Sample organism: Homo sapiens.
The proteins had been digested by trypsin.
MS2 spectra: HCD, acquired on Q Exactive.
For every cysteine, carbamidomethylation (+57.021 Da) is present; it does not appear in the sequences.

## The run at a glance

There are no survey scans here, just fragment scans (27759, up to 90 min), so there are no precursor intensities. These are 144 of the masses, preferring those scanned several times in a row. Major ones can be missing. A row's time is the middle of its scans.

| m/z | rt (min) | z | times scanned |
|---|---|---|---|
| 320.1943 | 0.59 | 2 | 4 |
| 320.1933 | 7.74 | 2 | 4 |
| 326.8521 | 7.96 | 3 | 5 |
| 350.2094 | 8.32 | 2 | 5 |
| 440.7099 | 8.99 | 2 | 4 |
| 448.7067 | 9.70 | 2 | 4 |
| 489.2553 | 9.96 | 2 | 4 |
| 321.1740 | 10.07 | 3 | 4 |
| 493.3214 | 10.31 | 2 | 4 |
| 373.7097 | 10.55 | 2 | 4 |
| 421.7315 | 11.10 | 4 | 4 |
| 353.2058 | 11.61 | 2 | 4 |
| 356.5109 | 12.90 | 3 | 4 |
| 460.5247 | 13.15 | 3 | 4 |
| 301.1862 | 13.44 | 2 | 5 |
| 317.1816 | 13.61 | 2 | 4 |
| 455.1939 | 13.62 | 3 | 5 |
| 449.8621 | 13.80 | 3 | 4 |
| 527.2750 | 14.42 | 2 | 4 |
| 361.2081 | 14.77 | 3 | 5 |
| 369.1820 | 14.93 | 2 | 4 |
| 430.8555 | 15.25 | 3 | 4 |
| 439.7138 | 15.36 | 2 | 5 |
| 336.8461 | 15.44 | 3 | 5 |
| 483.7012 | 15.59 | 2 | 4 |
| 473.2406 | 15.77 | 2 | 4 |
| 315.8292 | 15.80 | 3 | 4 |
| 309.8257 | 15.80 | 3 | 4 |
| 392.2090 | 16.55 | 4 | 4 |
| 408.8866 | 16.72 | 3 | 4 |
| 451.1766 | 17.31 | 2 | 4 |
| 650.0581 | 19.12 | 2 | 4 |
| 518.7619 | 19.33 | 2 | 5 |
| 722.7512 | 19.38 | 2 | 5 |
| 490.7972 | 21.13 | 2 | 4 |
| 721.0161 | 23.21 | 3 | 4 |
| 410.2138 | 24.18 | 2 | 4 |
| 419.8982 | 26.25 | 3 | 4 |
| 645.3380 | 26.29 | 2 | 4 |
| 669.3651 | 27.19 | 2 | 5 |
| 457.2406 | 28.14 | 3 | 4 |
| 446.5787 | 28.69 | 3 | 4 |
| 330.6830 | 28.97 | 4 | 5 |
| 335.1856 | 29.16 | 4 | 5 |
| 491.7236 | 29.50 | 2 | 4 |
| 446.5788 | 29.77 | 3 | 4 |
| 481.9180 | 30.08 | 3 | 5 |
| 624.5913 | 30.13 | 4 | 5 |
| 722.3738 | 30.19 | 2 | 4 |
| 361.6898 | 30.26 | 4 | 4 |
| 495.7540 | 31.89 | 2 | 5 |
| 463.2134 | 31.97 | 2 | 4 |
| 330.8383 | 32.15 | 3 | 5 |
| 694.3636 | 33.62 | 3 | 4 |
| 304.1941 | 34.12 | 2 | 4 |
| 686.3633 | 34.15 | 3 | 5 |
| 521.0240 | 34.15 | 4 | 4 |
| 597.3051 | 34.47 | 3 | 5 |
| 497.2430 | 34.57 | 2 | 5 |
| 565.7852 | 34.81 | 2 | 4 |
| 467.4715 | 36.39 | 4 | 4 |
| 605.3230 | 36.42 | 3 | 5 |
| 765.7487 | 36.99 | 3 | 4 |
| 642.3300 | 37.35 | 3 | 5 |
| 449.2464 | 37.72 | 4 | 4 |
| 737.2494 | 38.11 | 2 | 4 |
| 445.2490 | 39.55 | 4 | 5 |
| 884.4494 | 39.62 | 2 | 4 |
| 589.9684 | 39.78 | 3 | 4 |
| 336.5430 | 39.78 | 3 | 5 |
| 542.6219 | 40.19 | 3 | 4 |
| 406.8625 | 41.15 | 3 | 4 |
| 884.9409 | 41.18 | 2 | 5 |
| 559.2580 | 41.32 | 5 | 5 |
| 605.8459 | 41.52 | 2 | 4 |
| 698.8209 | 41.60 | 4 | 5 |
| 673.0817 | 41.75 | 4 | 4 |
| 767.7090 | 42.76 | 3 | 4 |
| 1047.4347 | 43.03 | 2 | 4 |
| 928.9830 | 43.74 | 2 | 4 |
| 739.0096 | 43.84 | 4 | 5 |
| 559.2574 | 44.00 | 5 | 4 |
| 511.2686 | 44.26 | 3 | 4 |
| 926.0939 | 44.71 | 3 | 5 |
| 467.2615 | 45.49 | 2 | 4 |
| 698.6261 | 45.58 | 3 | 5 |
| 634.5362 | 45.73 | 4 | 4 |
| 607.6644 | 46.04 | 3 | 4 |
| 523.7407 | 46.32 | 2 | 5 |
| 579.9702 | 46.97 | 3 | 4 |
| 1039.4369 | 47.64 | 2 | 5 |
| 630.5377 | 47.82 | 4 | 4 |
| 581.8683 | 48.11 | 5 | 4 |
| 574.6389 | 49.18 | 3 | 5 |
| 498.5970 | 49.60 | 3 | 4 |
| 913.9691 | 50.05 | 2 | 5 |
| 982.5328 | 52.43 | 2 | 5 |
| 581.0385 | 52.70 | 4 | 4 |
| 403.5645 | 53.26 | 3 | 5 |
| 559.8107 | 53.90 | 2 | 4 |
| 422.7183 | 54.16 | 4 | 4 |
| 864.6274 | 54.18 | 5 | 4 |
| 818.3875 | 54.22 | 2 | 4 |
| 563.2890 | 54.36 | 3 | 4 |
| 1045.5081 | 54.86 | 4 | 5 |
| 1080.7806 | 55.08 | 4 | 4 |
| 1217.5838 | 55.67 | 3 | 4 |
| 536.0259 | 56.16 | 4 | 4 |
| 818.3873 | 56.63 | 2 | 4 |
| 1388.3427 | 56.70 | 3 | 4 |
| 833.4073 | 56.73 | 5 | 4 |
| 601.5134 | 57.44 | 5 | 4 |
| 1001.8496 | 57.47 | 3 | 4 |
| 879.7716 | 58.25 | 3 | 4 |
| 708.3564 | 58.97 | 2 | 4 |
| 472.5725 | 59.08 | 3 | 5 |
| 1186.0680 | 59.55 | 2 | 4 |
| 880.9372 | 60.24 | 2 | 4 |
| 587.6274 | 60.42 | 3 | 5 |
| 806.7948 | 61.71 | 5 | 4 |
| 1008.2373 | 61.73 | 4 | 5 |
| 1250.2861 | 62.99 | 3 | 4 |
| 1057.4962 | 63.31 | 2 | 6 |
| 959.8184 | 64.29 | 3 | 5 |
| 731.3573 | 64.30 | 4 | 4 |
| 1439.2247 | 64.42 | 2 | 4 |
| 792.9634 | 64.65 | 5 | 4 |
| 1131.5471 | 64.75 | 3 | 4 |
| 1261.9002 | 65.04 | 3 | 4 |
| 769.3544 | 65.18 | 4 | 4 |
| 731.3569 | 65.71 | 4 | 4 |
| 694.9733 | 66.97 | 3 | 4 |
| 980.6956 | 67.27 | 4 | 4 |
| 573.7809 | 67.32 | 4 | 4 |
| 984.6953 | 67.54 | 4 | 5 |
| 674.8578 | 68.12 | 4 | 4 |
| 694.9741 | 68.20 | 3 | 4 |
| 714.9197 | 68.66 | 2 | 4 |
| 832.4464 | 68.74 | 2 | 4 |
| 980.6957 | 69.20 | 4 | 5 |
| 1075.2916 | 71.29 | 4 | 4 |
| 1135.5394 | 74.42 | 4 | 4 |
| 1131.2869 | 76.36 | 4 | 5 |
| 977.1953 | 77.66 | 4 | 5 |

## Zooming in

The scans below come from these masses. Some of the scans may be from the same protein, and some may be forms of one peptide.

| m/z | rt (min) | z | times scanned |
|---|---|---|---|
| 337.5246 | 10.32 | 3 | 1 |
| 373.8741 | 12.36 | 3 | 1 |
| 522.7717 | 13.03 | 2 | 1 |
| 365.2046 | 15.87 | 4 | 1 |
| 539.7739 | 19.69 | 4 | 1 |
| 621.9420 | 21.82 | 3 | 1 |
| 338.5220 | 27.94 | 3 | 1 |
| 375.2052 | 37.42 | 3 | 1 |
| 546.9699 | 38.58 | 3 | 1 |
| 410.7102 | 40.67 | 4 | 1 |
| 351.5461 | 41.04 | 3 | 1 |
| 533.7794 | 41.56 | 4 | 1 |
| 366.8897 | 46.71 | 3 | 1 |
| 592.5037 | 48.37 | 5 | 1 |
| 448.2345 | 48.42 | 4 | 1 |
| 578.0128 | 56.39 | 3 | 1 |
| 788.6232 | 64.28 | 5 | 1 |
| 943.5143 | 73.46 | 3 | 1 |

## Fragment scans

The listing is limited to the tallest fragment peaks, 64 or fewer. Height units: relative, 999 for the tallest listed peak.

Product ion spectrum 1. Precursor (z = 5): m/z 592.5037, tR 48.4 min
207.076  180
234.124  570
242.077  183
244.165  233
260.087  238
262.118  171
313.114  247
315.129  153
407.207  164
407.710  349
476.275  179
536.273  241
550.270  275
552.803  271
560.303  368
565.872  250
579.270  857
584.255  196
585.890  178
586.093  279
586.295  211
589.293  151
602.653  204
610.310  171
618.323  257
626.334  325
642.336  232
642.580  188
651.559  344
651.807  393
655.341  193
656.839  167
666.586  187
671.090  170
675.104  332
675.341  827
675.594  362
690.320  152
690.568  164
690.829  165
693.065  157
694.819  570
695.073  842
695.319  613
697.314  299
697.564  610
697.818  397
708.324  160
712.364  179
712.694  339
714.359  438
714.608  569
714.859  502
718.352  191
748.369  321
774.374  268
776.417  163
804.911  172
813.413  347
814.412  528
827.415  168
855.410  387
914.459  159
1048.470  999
Explained peaks: -
Candidate peptides: none found

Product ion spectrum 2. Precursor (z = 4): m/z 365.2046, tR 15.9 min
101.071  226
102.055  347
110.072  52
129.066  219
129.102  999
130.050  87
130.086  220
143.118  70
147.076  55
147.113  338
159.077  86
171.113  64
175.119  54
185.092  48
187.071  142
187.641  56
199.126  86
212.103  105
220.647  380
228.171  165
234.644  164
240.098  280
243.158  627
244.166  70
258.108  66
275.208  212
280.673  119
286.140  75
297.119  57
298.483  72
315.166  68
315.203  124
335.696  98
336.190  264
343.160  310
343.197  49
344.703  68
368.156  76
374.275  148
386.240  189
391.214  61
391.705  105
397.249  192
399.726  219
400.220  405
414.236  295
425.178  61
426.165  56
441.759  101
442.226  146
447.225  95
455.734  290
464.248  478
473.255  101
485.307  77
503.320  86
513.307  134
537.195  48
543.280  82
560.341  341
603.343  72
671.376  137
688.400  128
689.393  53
Explained peaks: 147.11 y1 +K; 275.21 y2 +K; 374.28 y3 +V; 187.64 y3++; 503.32 y4 +E; 560.34 y5 +G; 280.67 y5++; 688.40 y6 +Q; 344.70 y6++; 473.26 y8++ +EQ; 228.17 b2 +VK; 343.20 b3 +D; 414.24 b4 +A; 513.31 b5 +V; 129.10 y1-H2O; 130.09 y1-NH3; 485.31 y4-H2O; 243.16 y4-H2O++; 671.38 y6-NH3; 335.70 y6-H2O++; 336.19 y6-NH3++; 399.73 y7-H2O++; 400.22 y7-NH3++; 464.25 y8-H2O++; 315.20 a3; 386.24 a4; 143.12 internal-AV-CO; 159.08 internal-DA-CO; 171.11 internal-AV; 187.07 internal-DA; 240.10 internal-EQ-H2O; 258.11 internal-EQ; 286.14 internal-DAV; 315.17 internal-KDA; 101.07 imm Q; 102.06 imm E
Candidate peptides:
1) VKDAVEQQGEVKK - 0.99
Protein: Cell growth-regulating nucleolar protein (LYAR, Q9NX58)

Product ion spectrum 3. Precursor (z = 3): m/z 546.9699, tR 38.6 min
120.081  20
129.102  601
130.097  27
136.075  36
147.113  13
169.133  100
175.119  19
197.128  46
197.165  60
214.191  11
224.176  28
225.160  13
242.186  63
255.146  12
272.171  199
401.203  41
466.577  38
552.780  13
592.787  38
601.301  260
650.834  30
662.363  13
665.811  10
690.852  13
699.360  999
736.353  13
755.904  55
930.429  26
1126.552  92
Explained peaks: 175.12 y1 +R; 272.17 y2 +P; 552.78 y9++; 601.30 y10++ +P; 650.83 y11++ +V; 699.36 y12++ +P; 466.58 y12+++; 755.90 y13++ +I; 242.19 b2 +KI; 255.15 y2-NH3; 592.79 y10-NH3++; 690.85 y12-NH3++; 224.18 b2-H2O; 225.16 b2-NH3; 214.19 a2; 169.13 internal-PV-CO; 197.13 internal-PV; 662.36 internal-PVPPRD; 120.08 imm F
Candidate peptides:
1) KIPVPPRDFTSEPR - 0.99
Protein: Eukaryotic translation initiation factor 2 subunit 3 (EIF2S3, P41091) (or a close relative)

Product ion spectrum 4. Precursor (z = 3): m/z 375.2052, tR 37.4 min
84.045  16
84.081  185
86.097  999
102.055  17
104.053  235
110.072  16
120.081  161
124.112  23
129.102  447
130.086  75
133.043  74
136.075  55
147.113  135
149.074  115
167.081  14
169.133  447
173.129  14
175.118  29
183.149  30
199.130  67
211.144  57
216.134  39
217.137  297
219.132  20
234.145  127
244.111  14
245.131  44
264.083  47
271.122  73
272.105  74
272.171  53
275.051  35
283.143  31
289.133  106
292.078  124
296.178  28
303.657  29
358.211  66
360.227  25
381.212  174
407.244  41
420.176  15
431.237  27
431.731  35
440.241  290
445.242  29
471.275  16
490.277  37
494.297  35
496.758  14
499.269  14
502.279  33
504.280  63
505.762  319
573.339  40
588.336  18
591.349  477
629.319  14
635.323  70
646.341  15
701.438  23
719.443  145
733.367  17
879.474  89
Explained peaks: 147.11 y1 +K; 234.15 y2 +S; 381.21 y3 +F; 494.30 y4 +I; 591.35 y5 +P; 296.18 y5++; 719.44 y6 +K; 360.23 y6++; 879.47 y7 +C; 440.24 y7++; 505.76 y8++ +M; 245.13 b2 +LM; 129.10 y1-H2O; 130.09 y1-NH3; 216.13 y2-H2O; 573.34 y5-H2O; 701.44 y6-H2O; 431.24 y7-H2O++; 431.73 y7-NH3++; 496.76 y8-H2O++; 217.14 a2; 183.15 internal-PI-CO; 211.14 internal-PI; 264.08 internal-MC-CO; 289.13 internal-CK; 292.08 internal-MC; 358.21 internal-PIF; 420.18 internal-MCK; 445.24 internal-PIFS; 499.27 internal-CKPI; 84.08 imm K-NH3; 86.10 imm L/I; 104.05 imm M; 120.08 imm F; 133.04 imm C(cam)
Candidate peptides:
1) LMCKPIFSK - 0.99
Protein: Eukaryotic translation initiation factor 2 subunit 3 (EIF2S3, P41091)

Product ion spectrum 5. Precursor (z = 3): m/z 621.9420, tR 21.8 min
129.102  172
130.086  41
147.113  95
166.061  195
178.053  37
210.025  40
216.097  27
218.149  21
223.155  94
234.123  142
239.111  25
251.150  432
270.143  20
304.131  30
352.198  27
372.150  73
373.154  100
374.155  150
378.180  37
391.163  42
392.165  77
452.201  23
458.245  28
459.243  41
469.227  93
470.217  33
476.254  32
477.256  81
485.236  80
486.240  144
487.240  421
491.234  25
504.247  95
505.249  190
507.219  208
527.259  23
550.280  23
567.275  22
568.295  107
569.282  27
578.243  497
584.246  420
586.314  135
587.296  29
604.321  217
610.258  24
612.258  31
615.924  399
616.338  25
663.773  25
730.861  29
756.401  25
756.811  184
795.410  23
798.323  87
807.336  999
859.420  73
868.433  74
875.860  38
Explained peaks: 147.11 y1 +K; 218.15 y2 +A; 378.18 y3 +C; 507.22 y4 +E; 663.77 y10++; 756.81 y12++ +GE; 807.34 y13++ +T; 875.86 y14++ +H; 584.25 y14+++; 251.15 b2 +IH; 352.20 b3 +T; 129.10 y1-H2O; 130.09 y1-NH3; 798.32 y13-H2O++; 469.23 b8-NH3++; 223.16 a2
Candidate peptides:
1) IHTGERPYECNECAK - 0.95
Protein: Zinc finger protein 1 homolog (ZFP1, Q6P2D0)

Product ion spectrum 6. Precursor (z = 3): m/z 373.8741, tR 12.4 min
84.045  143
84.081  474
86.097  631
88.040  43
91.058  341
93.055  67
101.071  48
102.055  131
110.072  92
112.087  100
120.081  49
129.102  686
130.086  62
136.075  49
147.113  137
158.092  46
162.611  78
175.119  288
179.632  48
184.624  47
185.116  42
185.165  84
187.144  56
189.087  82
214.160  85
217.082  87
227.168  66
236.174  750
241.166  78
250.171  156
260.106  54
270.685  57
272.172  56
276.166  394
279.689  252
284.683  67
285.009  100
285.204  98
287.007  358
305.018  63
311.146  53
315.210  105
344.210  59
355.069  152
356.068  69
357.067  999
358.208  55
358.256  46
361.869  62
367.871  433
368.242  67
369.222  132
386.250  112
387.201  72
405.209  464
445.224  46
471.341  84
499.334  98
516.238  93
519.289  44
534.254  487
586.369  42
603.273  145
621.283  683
Explained peaks: 175.12 y1 +R; 276.17 y2 +T; 405.21 y3 +E; 534.25 y4 +E; 621.28 y5 +S; 311.15 y5++; 285.20 b2 +RK; 386.25 b3 +T; 499.33 b4 +L; 250.17 b4++; 586.37 b5 +S; 358.21 b6++ +E; 158.09 y1-NH3; 387.20 y3-H2O; 516.24 y4-H2O; 603.27 y5-H2O; 368.24 b3-H2O; 369.22 b3-NH3; 184.62 b3-H2O++; 185.12 b3-NH3++; 241.17 b4-H2O++; 284.68 b5-H2O++; 358.26 a3; 471.34 a4; 367.87 p-H2O+++; 189.09 internal-SE-CO; 217.08 internal-SE; 84.05 imm E-H2O; 84.08 imm K-NH3; 86.10 imm L/I; 102.06 imm E; 112.09 imm R-NH3
Candidate peptides:
1) RKTLSEETR - 0.99
Protein: ATPase family AAA domain-containing protein 3A (ATAD3A, Q9NVI7) (or a close relative)

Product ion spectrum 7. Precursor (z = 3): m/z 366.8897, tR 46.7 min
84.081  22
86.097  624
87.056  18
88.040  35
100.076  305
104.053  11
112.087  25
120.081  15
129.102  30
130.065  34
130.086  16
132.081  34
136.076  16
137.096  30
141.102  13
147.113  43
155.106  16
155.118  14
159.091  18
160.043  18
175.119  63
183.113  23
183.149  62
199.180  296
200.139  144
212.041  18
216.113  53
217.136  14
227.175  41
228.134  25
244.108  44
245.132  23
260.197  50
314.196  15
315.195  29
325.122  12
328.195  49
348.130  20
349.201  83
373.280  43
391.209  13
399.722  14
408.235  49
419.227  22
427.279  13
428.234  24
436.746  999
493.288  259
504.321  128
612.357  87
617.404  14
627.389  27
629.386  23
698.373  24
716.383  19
Explained peaks: 175.12 y1 +R; 629.39 y5; 315.20 y5++; 408.24 y6++ +W; 436.75 y7++ +G; 493.29 y8++ +I; 227.18 b2 +LI; 314.20 y2-NH3; 427.28 y3-NH3; 612.36 y5-NH3; 399.72 y6-NH3++; 428.23 y7-NH3++; 199.18 a2; 216.11 internal-GW-CO; 244.11 internal-GW; 86.10 imm L/I; 112.09 imm R-NH3; 159.09 imm W
Candidate peptides:
1) LIGWGQIRR - 0.99
Protein: Eukaryotic translation initiation factor 2 subunit 3 (EIF2S3, P41091) (or a close relative)

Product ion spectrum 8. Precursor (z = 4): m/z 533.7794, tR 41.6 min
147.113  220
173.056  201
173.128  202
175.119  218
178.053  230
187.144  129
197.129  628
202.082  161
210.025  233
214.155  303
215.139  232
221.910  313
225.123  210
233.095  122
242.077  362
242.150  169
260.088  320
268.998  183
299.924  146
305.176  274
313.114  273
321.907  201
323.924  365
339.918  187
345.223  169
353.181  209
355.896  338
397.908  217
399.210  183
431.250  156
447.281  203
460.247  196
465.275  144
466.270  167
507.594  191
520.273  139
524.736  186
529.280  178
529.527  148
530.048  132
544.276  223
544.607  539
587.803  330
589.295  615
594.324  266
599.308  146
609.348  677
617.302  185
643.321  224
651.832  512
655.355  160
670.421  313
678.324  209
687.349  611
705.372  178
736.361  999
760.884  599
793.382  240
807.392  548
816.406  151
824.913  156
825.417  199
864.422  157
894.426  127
Explained peaks: 147.11 y1 +K; 617.30 y5; 587.80 y10++; 651.83 y11++ +Q; 687.35 y12++ +A; 760.88 y13++ +F; 507.59 y13+++; 824.91 y14++ +Q; 242.15 b2 +QI; 643.32 y11-NH3++; 816.41 y14-NH3++; 225.12 b2-NH3; 353.18 b3-H2O; 466.27 b4-H2O; 594.32 b5-H2O; 214.16 a2; 529.28 p-H2O++++; 529.53 p-H2O++++ iso1; 825.42 y14++ iso1
Candidate peptides:
1) QIEIQFAQGDRKTPNQMK - 0.90
Protein: Serine/arginine-rich splicing factor 10 (SRSF10, O75494)
Further peaks fit a co-eluting peptide: DGSAFEDGLR, charge 2, m/z 533.74; its peaks: 173.06 b2; 175.12 y1; 260.09 b3; 345.22 y3; 589.30 y5; 736.36 y6; 894.43 y8

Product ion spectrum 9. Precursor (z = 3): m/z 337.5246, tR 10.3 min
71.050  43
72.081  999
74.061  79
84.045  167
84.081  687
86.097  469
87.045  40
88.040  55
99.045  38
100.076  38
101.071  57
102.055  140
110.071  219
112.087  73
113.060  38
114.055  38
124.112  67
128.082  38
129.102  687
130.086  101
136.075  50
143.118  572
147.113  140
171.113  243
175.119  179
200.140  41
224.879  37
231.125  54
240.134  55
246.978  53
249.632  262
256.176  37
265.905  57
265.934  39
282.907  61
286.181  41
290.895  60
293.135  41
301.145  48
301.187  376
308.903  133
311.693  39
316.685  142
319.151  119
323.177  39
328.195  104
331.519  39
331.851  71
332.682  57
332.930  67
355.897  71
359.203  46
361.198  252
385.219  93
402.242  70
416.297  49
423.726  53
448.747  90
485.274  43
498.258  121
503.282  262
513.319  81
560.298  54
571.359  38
Explained peaks: 175.12 y1 +R; 361.20 y2 +W; 498.26 y3 +H; 249.63 y3++; 256.18 b2 +RV; 385.22 b3 +E; 513.32 b4 +K; 316.69 b5-H2O++; 331.52 p-H2O+++; 331.85 p-NH3+++; 72.08 imm V; 84.05 imm E-H2O; 84.08 imm K-NH3; 102.06 imm E; 110.07 imm H; 112.09 imm R-NH3
Candidate peptides:
1) RVEKHWR - 0.90
Protein: Eukaryotic translation initiation factor 2 subunit 3 (EIF2S3, P41091) (or a close relative)

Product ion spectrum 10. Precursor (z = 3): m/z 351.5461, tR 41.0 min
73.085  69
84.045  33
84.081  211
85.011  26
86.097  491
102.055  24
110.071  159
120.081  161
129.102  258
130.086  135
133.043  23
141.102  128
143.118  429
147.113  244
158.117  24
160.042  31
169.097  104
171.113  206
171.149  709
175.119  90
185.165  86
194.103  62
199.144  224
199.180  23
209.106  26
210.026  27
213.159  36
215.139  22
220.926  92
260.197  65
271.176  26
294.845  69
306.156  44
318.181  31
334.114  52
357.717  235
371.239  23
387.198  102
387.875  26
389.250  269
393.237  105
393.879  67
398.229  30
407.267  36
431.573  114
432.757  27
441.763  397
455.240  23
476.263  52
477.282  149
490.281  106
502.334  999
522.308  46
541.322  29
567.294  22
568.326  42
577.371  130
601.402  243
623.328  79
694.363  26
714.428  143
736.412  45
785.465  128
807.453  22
Explained peaks: 147.11 y1 +K; 260.20 y2 +L; 407.27 y3 +F; 577.37 y5 +GL; 714.43 y6 +H; 357.72 y6++; 785.47 y7 +A; 393.24 y7++; 441.76 y8++ +P; 294.85 y8+++; 477.28 y9++ +A; 171.11 b2 +VA; 476.26 b5 +PAH; 129.10 y1-H2O; 130.09 y1-NH3; 143.12 a2; 141.10 internal-AP-CO; 169.10 internal-AP; 306.16 internal-PAH; 318.18 internal-GLF; 455.24 internal-HGLF; 623.33 internal-PAHGLF; 84.08 imm K-NH3; 86.10 imm L/I; 110.07 imm H; 120.08 imm F
Candidate peptides:
1) VAPAHGLFLK - 0.99
Protein: tRNA pseudouridine synthase-like 1 (PUSL1, Q8N0Z8)

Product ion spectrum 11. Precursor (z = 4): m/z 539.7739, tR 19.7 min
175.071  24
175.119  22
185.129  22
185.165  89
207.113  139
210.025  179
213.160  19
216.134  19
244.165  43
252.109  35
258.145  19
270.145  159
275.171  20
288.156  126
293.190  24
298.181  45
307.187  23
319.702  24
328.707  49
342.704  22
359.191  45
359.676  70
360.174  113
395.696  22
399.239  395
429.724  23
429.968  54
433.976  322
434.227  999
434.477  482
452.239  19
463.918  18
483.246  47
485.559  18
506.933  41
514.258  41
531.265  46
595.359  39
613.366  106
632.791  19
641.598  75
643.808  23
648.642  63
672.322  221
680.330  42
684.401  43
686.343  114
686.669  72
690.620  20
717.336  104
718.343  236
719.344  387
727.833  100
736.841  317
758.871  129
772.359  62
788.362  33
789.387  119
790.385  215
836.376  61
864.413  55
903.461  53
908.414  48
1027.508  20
Explained peaks: 275.17 y2 +QK; 1027.51 y8; 514.26 y8++; 643.81 y10++ +CV; 672.32 y11++ +G; 736.84 y12++ +E; 772.36 y13++ +A; 908.41 y16++ +GNT; 648.64 y17+++ +K; 686.34 y18+++ +L; 213.16 b2 +VL; 613.37 b6; 307.19 b6++; 684.40 b7 +A; 342.70 b7++; 258.15 y2-NH3; 727.83 y12-H2O++; 595.36 b6-H2O; 298.18 b6-H2O++; 185.17 a2
Candidate peptides:
1) VLKGNTAEGCVHETQEKQK - 0.99
Protein: Myb-binding protein 1A (MYBBP1A, Q9BQG0)

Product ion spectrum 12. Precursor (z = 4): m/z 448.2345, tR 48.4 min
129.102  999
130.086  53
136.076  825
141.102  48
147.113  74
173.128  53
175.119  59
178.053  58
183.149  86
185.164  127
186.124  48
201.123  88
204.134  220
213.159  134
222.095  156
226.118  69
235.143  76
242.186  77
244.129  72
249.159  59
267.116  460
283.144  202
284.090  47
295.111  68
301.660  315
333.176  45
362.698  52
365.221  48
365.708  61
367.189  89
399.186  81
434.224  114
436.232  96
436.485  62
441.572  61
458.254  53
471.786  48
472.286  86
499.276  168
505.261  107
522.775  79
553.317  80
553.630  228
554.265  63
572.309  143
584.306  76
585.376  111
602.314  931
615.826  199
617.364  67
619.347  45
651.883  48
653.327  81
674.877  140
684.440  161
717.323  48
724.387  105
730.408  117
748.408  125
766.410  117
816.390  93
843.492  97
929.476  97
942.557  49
Explained peaks: 147.11 y1 +K; 204.13 y2 +G; 333.18 y3 +E; 434.22 y4 +T; 505.26 y5 +A; 602.31 y6 +P; 301.66 y6++; 730.41 y7 +K; 365.71 y7++; 843.49 y8 +L; 942.56 y9 +V; 471.79 y9++; 553.32 y10++ +Y; 617.36 y11++ +K; 674.88 y12++ +D; 748.41 y13++ +F; 499.28 y13+++; 553.63 y14+++ +Y; 295.11 b2 +MY; 129.10 y1-H2O; 130.09 y1-NH3; 186.12 y2-H2O; 244.13 y5-H2O++; 584.31 y6-H2O; 267.12 a2; 185.16 internal-VL-CO; 213.16 internal-VL; 242.19 internal-LK; 399.19 internal-PATE; 136.08 imm Y
Candidate peptides:
1) MYFDKYVLKPATEGK - 0.99
Protein: ATPase family AAA domain-containing protein 3A (ATAD3A, Q9NVI7)

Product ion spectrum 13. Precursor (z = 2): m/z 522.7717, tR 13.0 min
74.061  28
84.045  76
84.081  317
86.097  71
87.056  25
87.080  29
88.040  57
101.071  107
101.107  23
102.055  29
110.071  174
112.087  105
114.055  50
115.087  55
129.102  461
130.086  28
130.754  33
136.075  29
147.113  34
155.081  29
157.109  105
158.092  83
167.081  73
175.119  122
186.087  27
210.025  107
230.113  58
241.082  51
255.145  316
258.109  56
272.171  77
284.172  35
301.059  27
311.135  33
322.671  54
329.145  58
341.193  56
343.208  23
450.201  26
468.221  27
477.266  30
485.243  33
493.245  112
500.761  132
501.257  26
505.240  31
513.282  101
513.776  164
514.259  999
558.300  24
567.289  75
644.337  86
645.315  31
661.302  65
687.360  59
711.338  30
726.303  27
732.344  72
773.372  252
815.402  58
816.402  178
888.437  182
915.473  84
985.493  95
Explained peaks: 175.12 y1 +R; 272.17 y2 +P; 661.30 y5 +CTQ; 732.34 y6 +A; 888.44 y8 +GV; 645.32 b6; 773.37 b7 +Q; 157.11 y1-H2O; 158.09 y1-NH3; 255.15 y2-NH3; 514.26 p-NH3++; 74.06 imm T; 84.05 imm Q-NH3; 101.07 imm Q; 112.09 imm R-NH3
Candidate peptides:
1) RGVACTQPR - 0.99
Protein: ATP-dependent RNA helicase DHX15 (DHX15, O43143)

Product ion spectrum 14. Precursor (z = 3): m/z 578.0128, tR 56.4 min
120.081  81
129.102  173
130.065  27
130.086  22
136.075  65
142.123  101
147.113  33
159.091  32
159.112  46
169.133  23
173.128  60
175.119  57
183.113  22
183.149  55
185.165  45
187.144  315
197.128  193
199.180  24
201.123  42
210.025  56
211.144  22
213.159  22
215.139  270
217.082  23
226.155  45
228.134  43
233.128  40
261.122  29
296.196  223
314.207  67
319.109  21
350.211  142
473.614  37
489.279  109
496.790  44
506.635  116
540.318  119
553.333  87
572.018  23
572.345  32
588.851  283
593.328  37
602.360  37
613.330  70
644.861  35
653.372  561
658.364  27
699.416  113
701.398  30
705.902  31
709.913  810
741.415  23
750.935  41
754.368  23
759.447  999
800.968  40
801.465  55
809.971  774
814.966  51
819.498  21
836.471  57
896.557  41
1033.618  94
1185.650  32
Explained peaks: 175.12 y1 +R; 489.28 y4 +QVS; 602.36 y5 +I; 699.42 y6 +P; 350.21 y6++; 836.47 y7 +H; 496.79 y8++ +R; 553.33 y9++ +L; 588.85 y10++ +A; 653.37 y11++ +E; 709.91 y12++ +L; 473.61 y12+++; 759.45 y13++ +V; 506.64 y13+++; 809.97 y14++ +T; 540.32 y14+++; 215.14 b2 +IT; 314.21 b3 +V; 896.56 b8; 1033.62 b9 +H; 644.86 y11-NH3++; 701.40 y12-NH3++; 750.94 y13-NH3++; 800.97 y14-H2O++; 801.47 y14-NH3++; 197.13 b2-H2O; 296.20 b3-H2O; 187.14 a2; 173.13 internal-TV-CO; 183.11 internal-TV-H2O; 183.15 internal-PI-CO; 185.17 internal-VL-CO; 201.12 internal-TV; 211.14 internal-PI; 213.16 internal-VL; 228.13 internal-QV
Candidate peptides:
1) ITVLEALRHPIQVSR - 0.99
Protein: ATPase family AAA domain-containing protein 3A (ATAD3A, Q9NVI7) (or a close relative)

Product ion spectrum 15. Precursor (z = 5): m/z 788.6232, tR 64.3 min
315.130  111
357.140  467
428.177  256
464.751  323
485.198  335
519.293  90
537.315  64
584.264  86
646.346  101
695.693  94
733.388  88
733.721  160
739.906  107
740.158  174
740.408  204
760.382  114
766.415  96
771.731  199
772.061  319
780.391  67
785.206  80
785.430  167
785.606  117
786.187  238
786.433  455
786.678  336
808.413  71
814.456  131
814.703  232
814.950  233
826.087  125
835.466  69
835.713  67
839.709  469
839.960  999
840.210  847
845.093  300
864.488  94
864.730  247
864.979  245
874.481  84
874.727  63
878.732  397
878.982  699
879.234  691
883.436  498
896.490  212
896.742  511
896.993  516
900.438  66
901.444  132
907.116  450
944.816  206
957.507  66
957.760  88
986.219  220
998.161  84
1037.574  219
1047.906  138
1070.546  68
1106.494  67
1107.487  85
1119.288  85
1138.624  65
Explained peaks: 740.41 y6; 1037.57 y9 +PLS; 519.29 y9++; 1138.62 y10 +T; 986.22 y26+++; 1047.91 y28+++ +GQ; 1119.29 y30+++ +TL; 357.14 b4; 428.18 b5 +A; 485.20 b6 +G; 584.26 b7 +V; 780.39 b9-H2O; 900.44 b18-NH3++; 785.21 p-NH3^5
Candidate peptides:
1) (+42.01)-AGGEAGVTLGQPHLSRQDLTTLDVTKLTPLSHEVISR - 0.90
Protein: Eukaryotic translation initiation factor 2 subunit 3 (EIF2S3, P41091) (or a close relative)

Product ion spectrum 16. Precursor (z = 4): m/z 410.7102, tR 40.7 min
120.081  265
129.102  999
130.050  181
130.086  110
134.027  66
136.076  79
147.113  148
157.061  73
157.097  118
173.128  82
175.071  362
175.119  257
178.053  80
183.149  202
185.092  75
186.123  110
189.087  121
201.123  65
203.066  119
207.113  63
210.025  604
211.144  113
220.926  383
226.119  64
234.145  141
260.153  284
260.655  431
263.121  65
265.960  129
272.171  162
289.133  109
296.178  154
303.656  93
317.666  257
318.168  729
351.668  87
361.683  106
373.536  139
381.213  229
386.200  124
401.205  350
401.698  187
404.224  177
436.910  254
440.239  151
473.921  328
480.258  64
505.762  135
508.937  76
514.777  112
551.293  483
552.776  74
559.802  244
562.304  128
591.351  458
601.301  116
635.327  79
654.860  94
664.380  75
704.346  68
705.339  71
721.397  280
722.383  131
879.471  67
Relative to scan 4, the neutral mass is about 516.22 Da heavier. Recurring here: scan 4's y1, y2, y3, y5, y5++, y7, y7++ and y8++.
Explained peaks: 147.11 y1 +K; 234.15 y2 +S; 381.21 y3 +F; 591.35 y5 +PI; 296.18 y5++; 879.47 y7 +CK; 440.24 y7++; 505.76 y8++ +M; 562.30 y9++ +L; 654.86 y11++ +GK; 436.91 y11+++; 508.94 y13+++ +SE; 203.07 b2 +DS; 129.10 y1-H2O; 130.09 y1-NH3; 175.07 a2; 120.08 imm F
Candidate peptides:
1) DSEGKLMCKPIFSK - 0.99
Protein: Eukaryotic translation initiation factor 2 subunit 3 (EIF2S3, P41091)

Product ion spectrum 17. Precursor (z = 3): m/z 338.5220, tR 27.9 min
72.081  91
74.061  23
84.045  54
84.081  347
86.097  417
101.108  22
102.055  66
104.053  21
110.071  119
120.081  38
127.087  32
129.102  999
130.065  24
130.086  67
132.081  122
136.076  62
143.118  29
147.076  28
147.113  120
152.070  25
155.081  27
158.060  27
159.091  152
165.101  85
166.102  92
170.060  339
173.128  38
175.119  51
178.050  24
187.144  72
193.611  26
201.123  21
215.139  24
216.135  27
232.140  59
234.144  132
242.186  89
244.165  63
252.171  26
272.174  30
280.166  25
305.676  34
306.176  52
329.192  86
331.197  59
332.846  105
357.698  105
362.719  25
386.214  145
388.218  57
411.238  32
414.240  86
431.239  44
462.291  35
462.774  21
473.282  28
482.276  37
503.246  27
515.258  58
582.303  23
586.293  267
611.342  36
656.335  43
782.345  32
Explained peaks: 175.12 y1 +R; 232.14 y2 +G; 329.19 y3 +P; 165.10 y3++; 386.21 y4 +G; 193.61 y4++; 515.26 y5 +E; 586.29 y6 +A; 357.70 y7++ +K; 414.24 y8++ +L; 411.24 b3-NH3; 482.28 b4-NH3; 272.17 a2; 332.85 p-NH3+++; 84.05 imm E-H2O; 84.08 imm K-NH3; 86.10 imm L/I; 101.11 imm K; 102.06 imm E; 159.09 imm W
Candidate peptides:
1) WLKAEGPGR - 0.99
Protein: ATPase family AAA domain-containing protein 3A (ATAD3A, Q9NVI7) (or a close relative)

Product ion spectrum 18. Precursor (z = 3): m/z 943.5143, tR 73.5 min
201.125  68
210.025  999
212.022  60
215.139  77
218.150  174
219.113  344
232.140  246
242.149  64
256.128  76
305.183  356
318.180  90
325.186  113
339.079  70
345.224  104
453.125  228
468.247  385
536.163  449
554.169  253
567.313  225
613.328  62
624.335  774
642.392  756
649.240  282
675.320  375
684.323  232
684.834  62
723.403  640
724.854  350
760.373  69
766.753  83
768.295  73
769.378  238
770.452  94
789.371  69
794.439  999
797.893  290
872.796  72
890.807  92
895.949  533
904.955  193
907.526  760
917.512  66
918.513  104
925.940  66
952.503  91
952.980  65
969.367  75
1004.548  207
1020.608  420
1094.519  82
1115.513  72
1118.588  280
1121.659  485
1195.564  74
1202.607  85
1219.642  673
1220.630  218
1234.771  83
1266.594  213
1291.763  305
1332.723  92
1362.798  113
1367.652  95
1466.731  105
Explained peaks: 218.15 y2 +AK; 305.18 y3 +S; 468.25 y4 +Y; 567.31 y5 +V; 624.34 y6 +G; 723.40 y7 +V; 794.44 y8 +A; 907.53 y9 +L; 1020.61 y10 +L; 1121.66 y11 +T; 1291.76 y13 +GL; 1362.80 y14 +A; 219.11 b2 +AF; 318.18 b3 +V; 1094.52 b9; 1195.56 b10 +T; 1266.59 b11 +A; 1367.65 b12 +T; 684.32 b12++; 1466.73 b13 +V; 769.38 b14++ +A; 797.89 b15++ +G; 904.96 b17++ +LT; 201.13 y2-NH3; 675.32 b12-H2O++; 724.85 b13-H2O++; 760.37 b14-H2O++; 789.37 b15-NH3++; 895.95 b17-H2O++; 952.50 b18-H2O++; 952.98 b18-NH3++; 215.14 internal-LT; 242.15 internal-AGL
Candidate peptides:
1) AFVTDW(+31.99)DKVTATVAGLTLLAVGVYSAK - 0.80
Protein: ATPase family AAA domain-containing protein 3A (ATAD3A, Q9NVI7), if the peptide is right

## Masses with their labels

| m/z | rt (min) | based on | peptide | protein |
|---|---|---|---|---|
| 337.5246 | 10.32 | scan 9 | RVEKHWR | EIF2S3 (or a close relative) |
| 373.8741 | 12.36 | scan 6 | RKTLSEETR | ATAD3A (or a close relative) |
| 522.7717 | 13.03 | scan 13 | RGVACTQPR | DHX15 |
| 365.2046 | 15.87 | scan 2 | VKDAVEQQGEVKK | LYAR |
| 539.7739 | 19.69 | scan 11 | VLKGNTAEGCVHETQEKQK | MYBBP1A |
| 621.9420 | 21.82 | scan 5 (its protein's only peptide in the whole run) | IHTGERPYECNECAK | ZFP1 (rests on one peptide) |
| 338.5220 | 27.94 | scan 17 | WLKAEGPGR | ATAD3A (or a close relative) |
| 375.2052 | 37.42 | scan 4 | LMCKPIFSK | EIF2S3 |
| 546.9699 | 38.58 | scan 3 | KIPVPPRDFTSEPR | EIF2S3 (or a close relative) |
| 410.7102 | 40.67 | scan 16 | DSEGKLMCKPIFSK | EIF2S3 |
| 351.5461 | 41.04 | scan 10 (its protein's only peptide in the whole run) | VAPAHGLFLK | PUSL1 (rests on one peptide) |
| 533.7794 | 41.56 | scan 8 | QIEIQFAQGDRKTPNQMK | SRSF10 |
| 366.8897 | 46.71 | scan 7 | LIGWGQIRR | EIF2S3 (or a close relative) |
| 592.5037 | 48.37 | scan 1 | unknown | - |
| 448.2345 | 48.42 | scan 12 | MYFDKYVLKPATEGK | ATAD3A |
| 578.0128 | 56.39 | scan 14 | ITVLEALRHPIQVSR | ATAD3A (or a close relative) |
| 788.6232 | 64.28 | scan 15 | (+42.01)-AGGEAGVTLGQPHLSRQDLTTLDVTKLTPLSHEVISR | EIF2S3 (or a close relative) |
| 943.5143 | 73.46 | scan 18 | AFVTDW(+31.99)DKVTATVAGLTLLAVGVYSAK (uncertain) | ATAD3A, if the peptide is right |

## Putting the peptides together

- Scans 3, 4, 7, 9, 15 and 16: 6 peptides of Eukaryotic translation initiation factor 2 subunit 3 (EIF2S3, P41091). These scans cover residues 2-38, 242-255, 304-317 and 446-461 of its 472 residues. 4 of the peptides could also come from a close relative.
- Scans 6, 12, 14 and 17: 4 peptides of ATPase family AAA domain-containing protein 3A (ATAD3A, Q9NVI7). These scans cover residues 116-124, 291-305, 487-501 and 571-579 of its 586 residues. 3 of the peptides could also come from a close relative. Scan 18 may belong here too.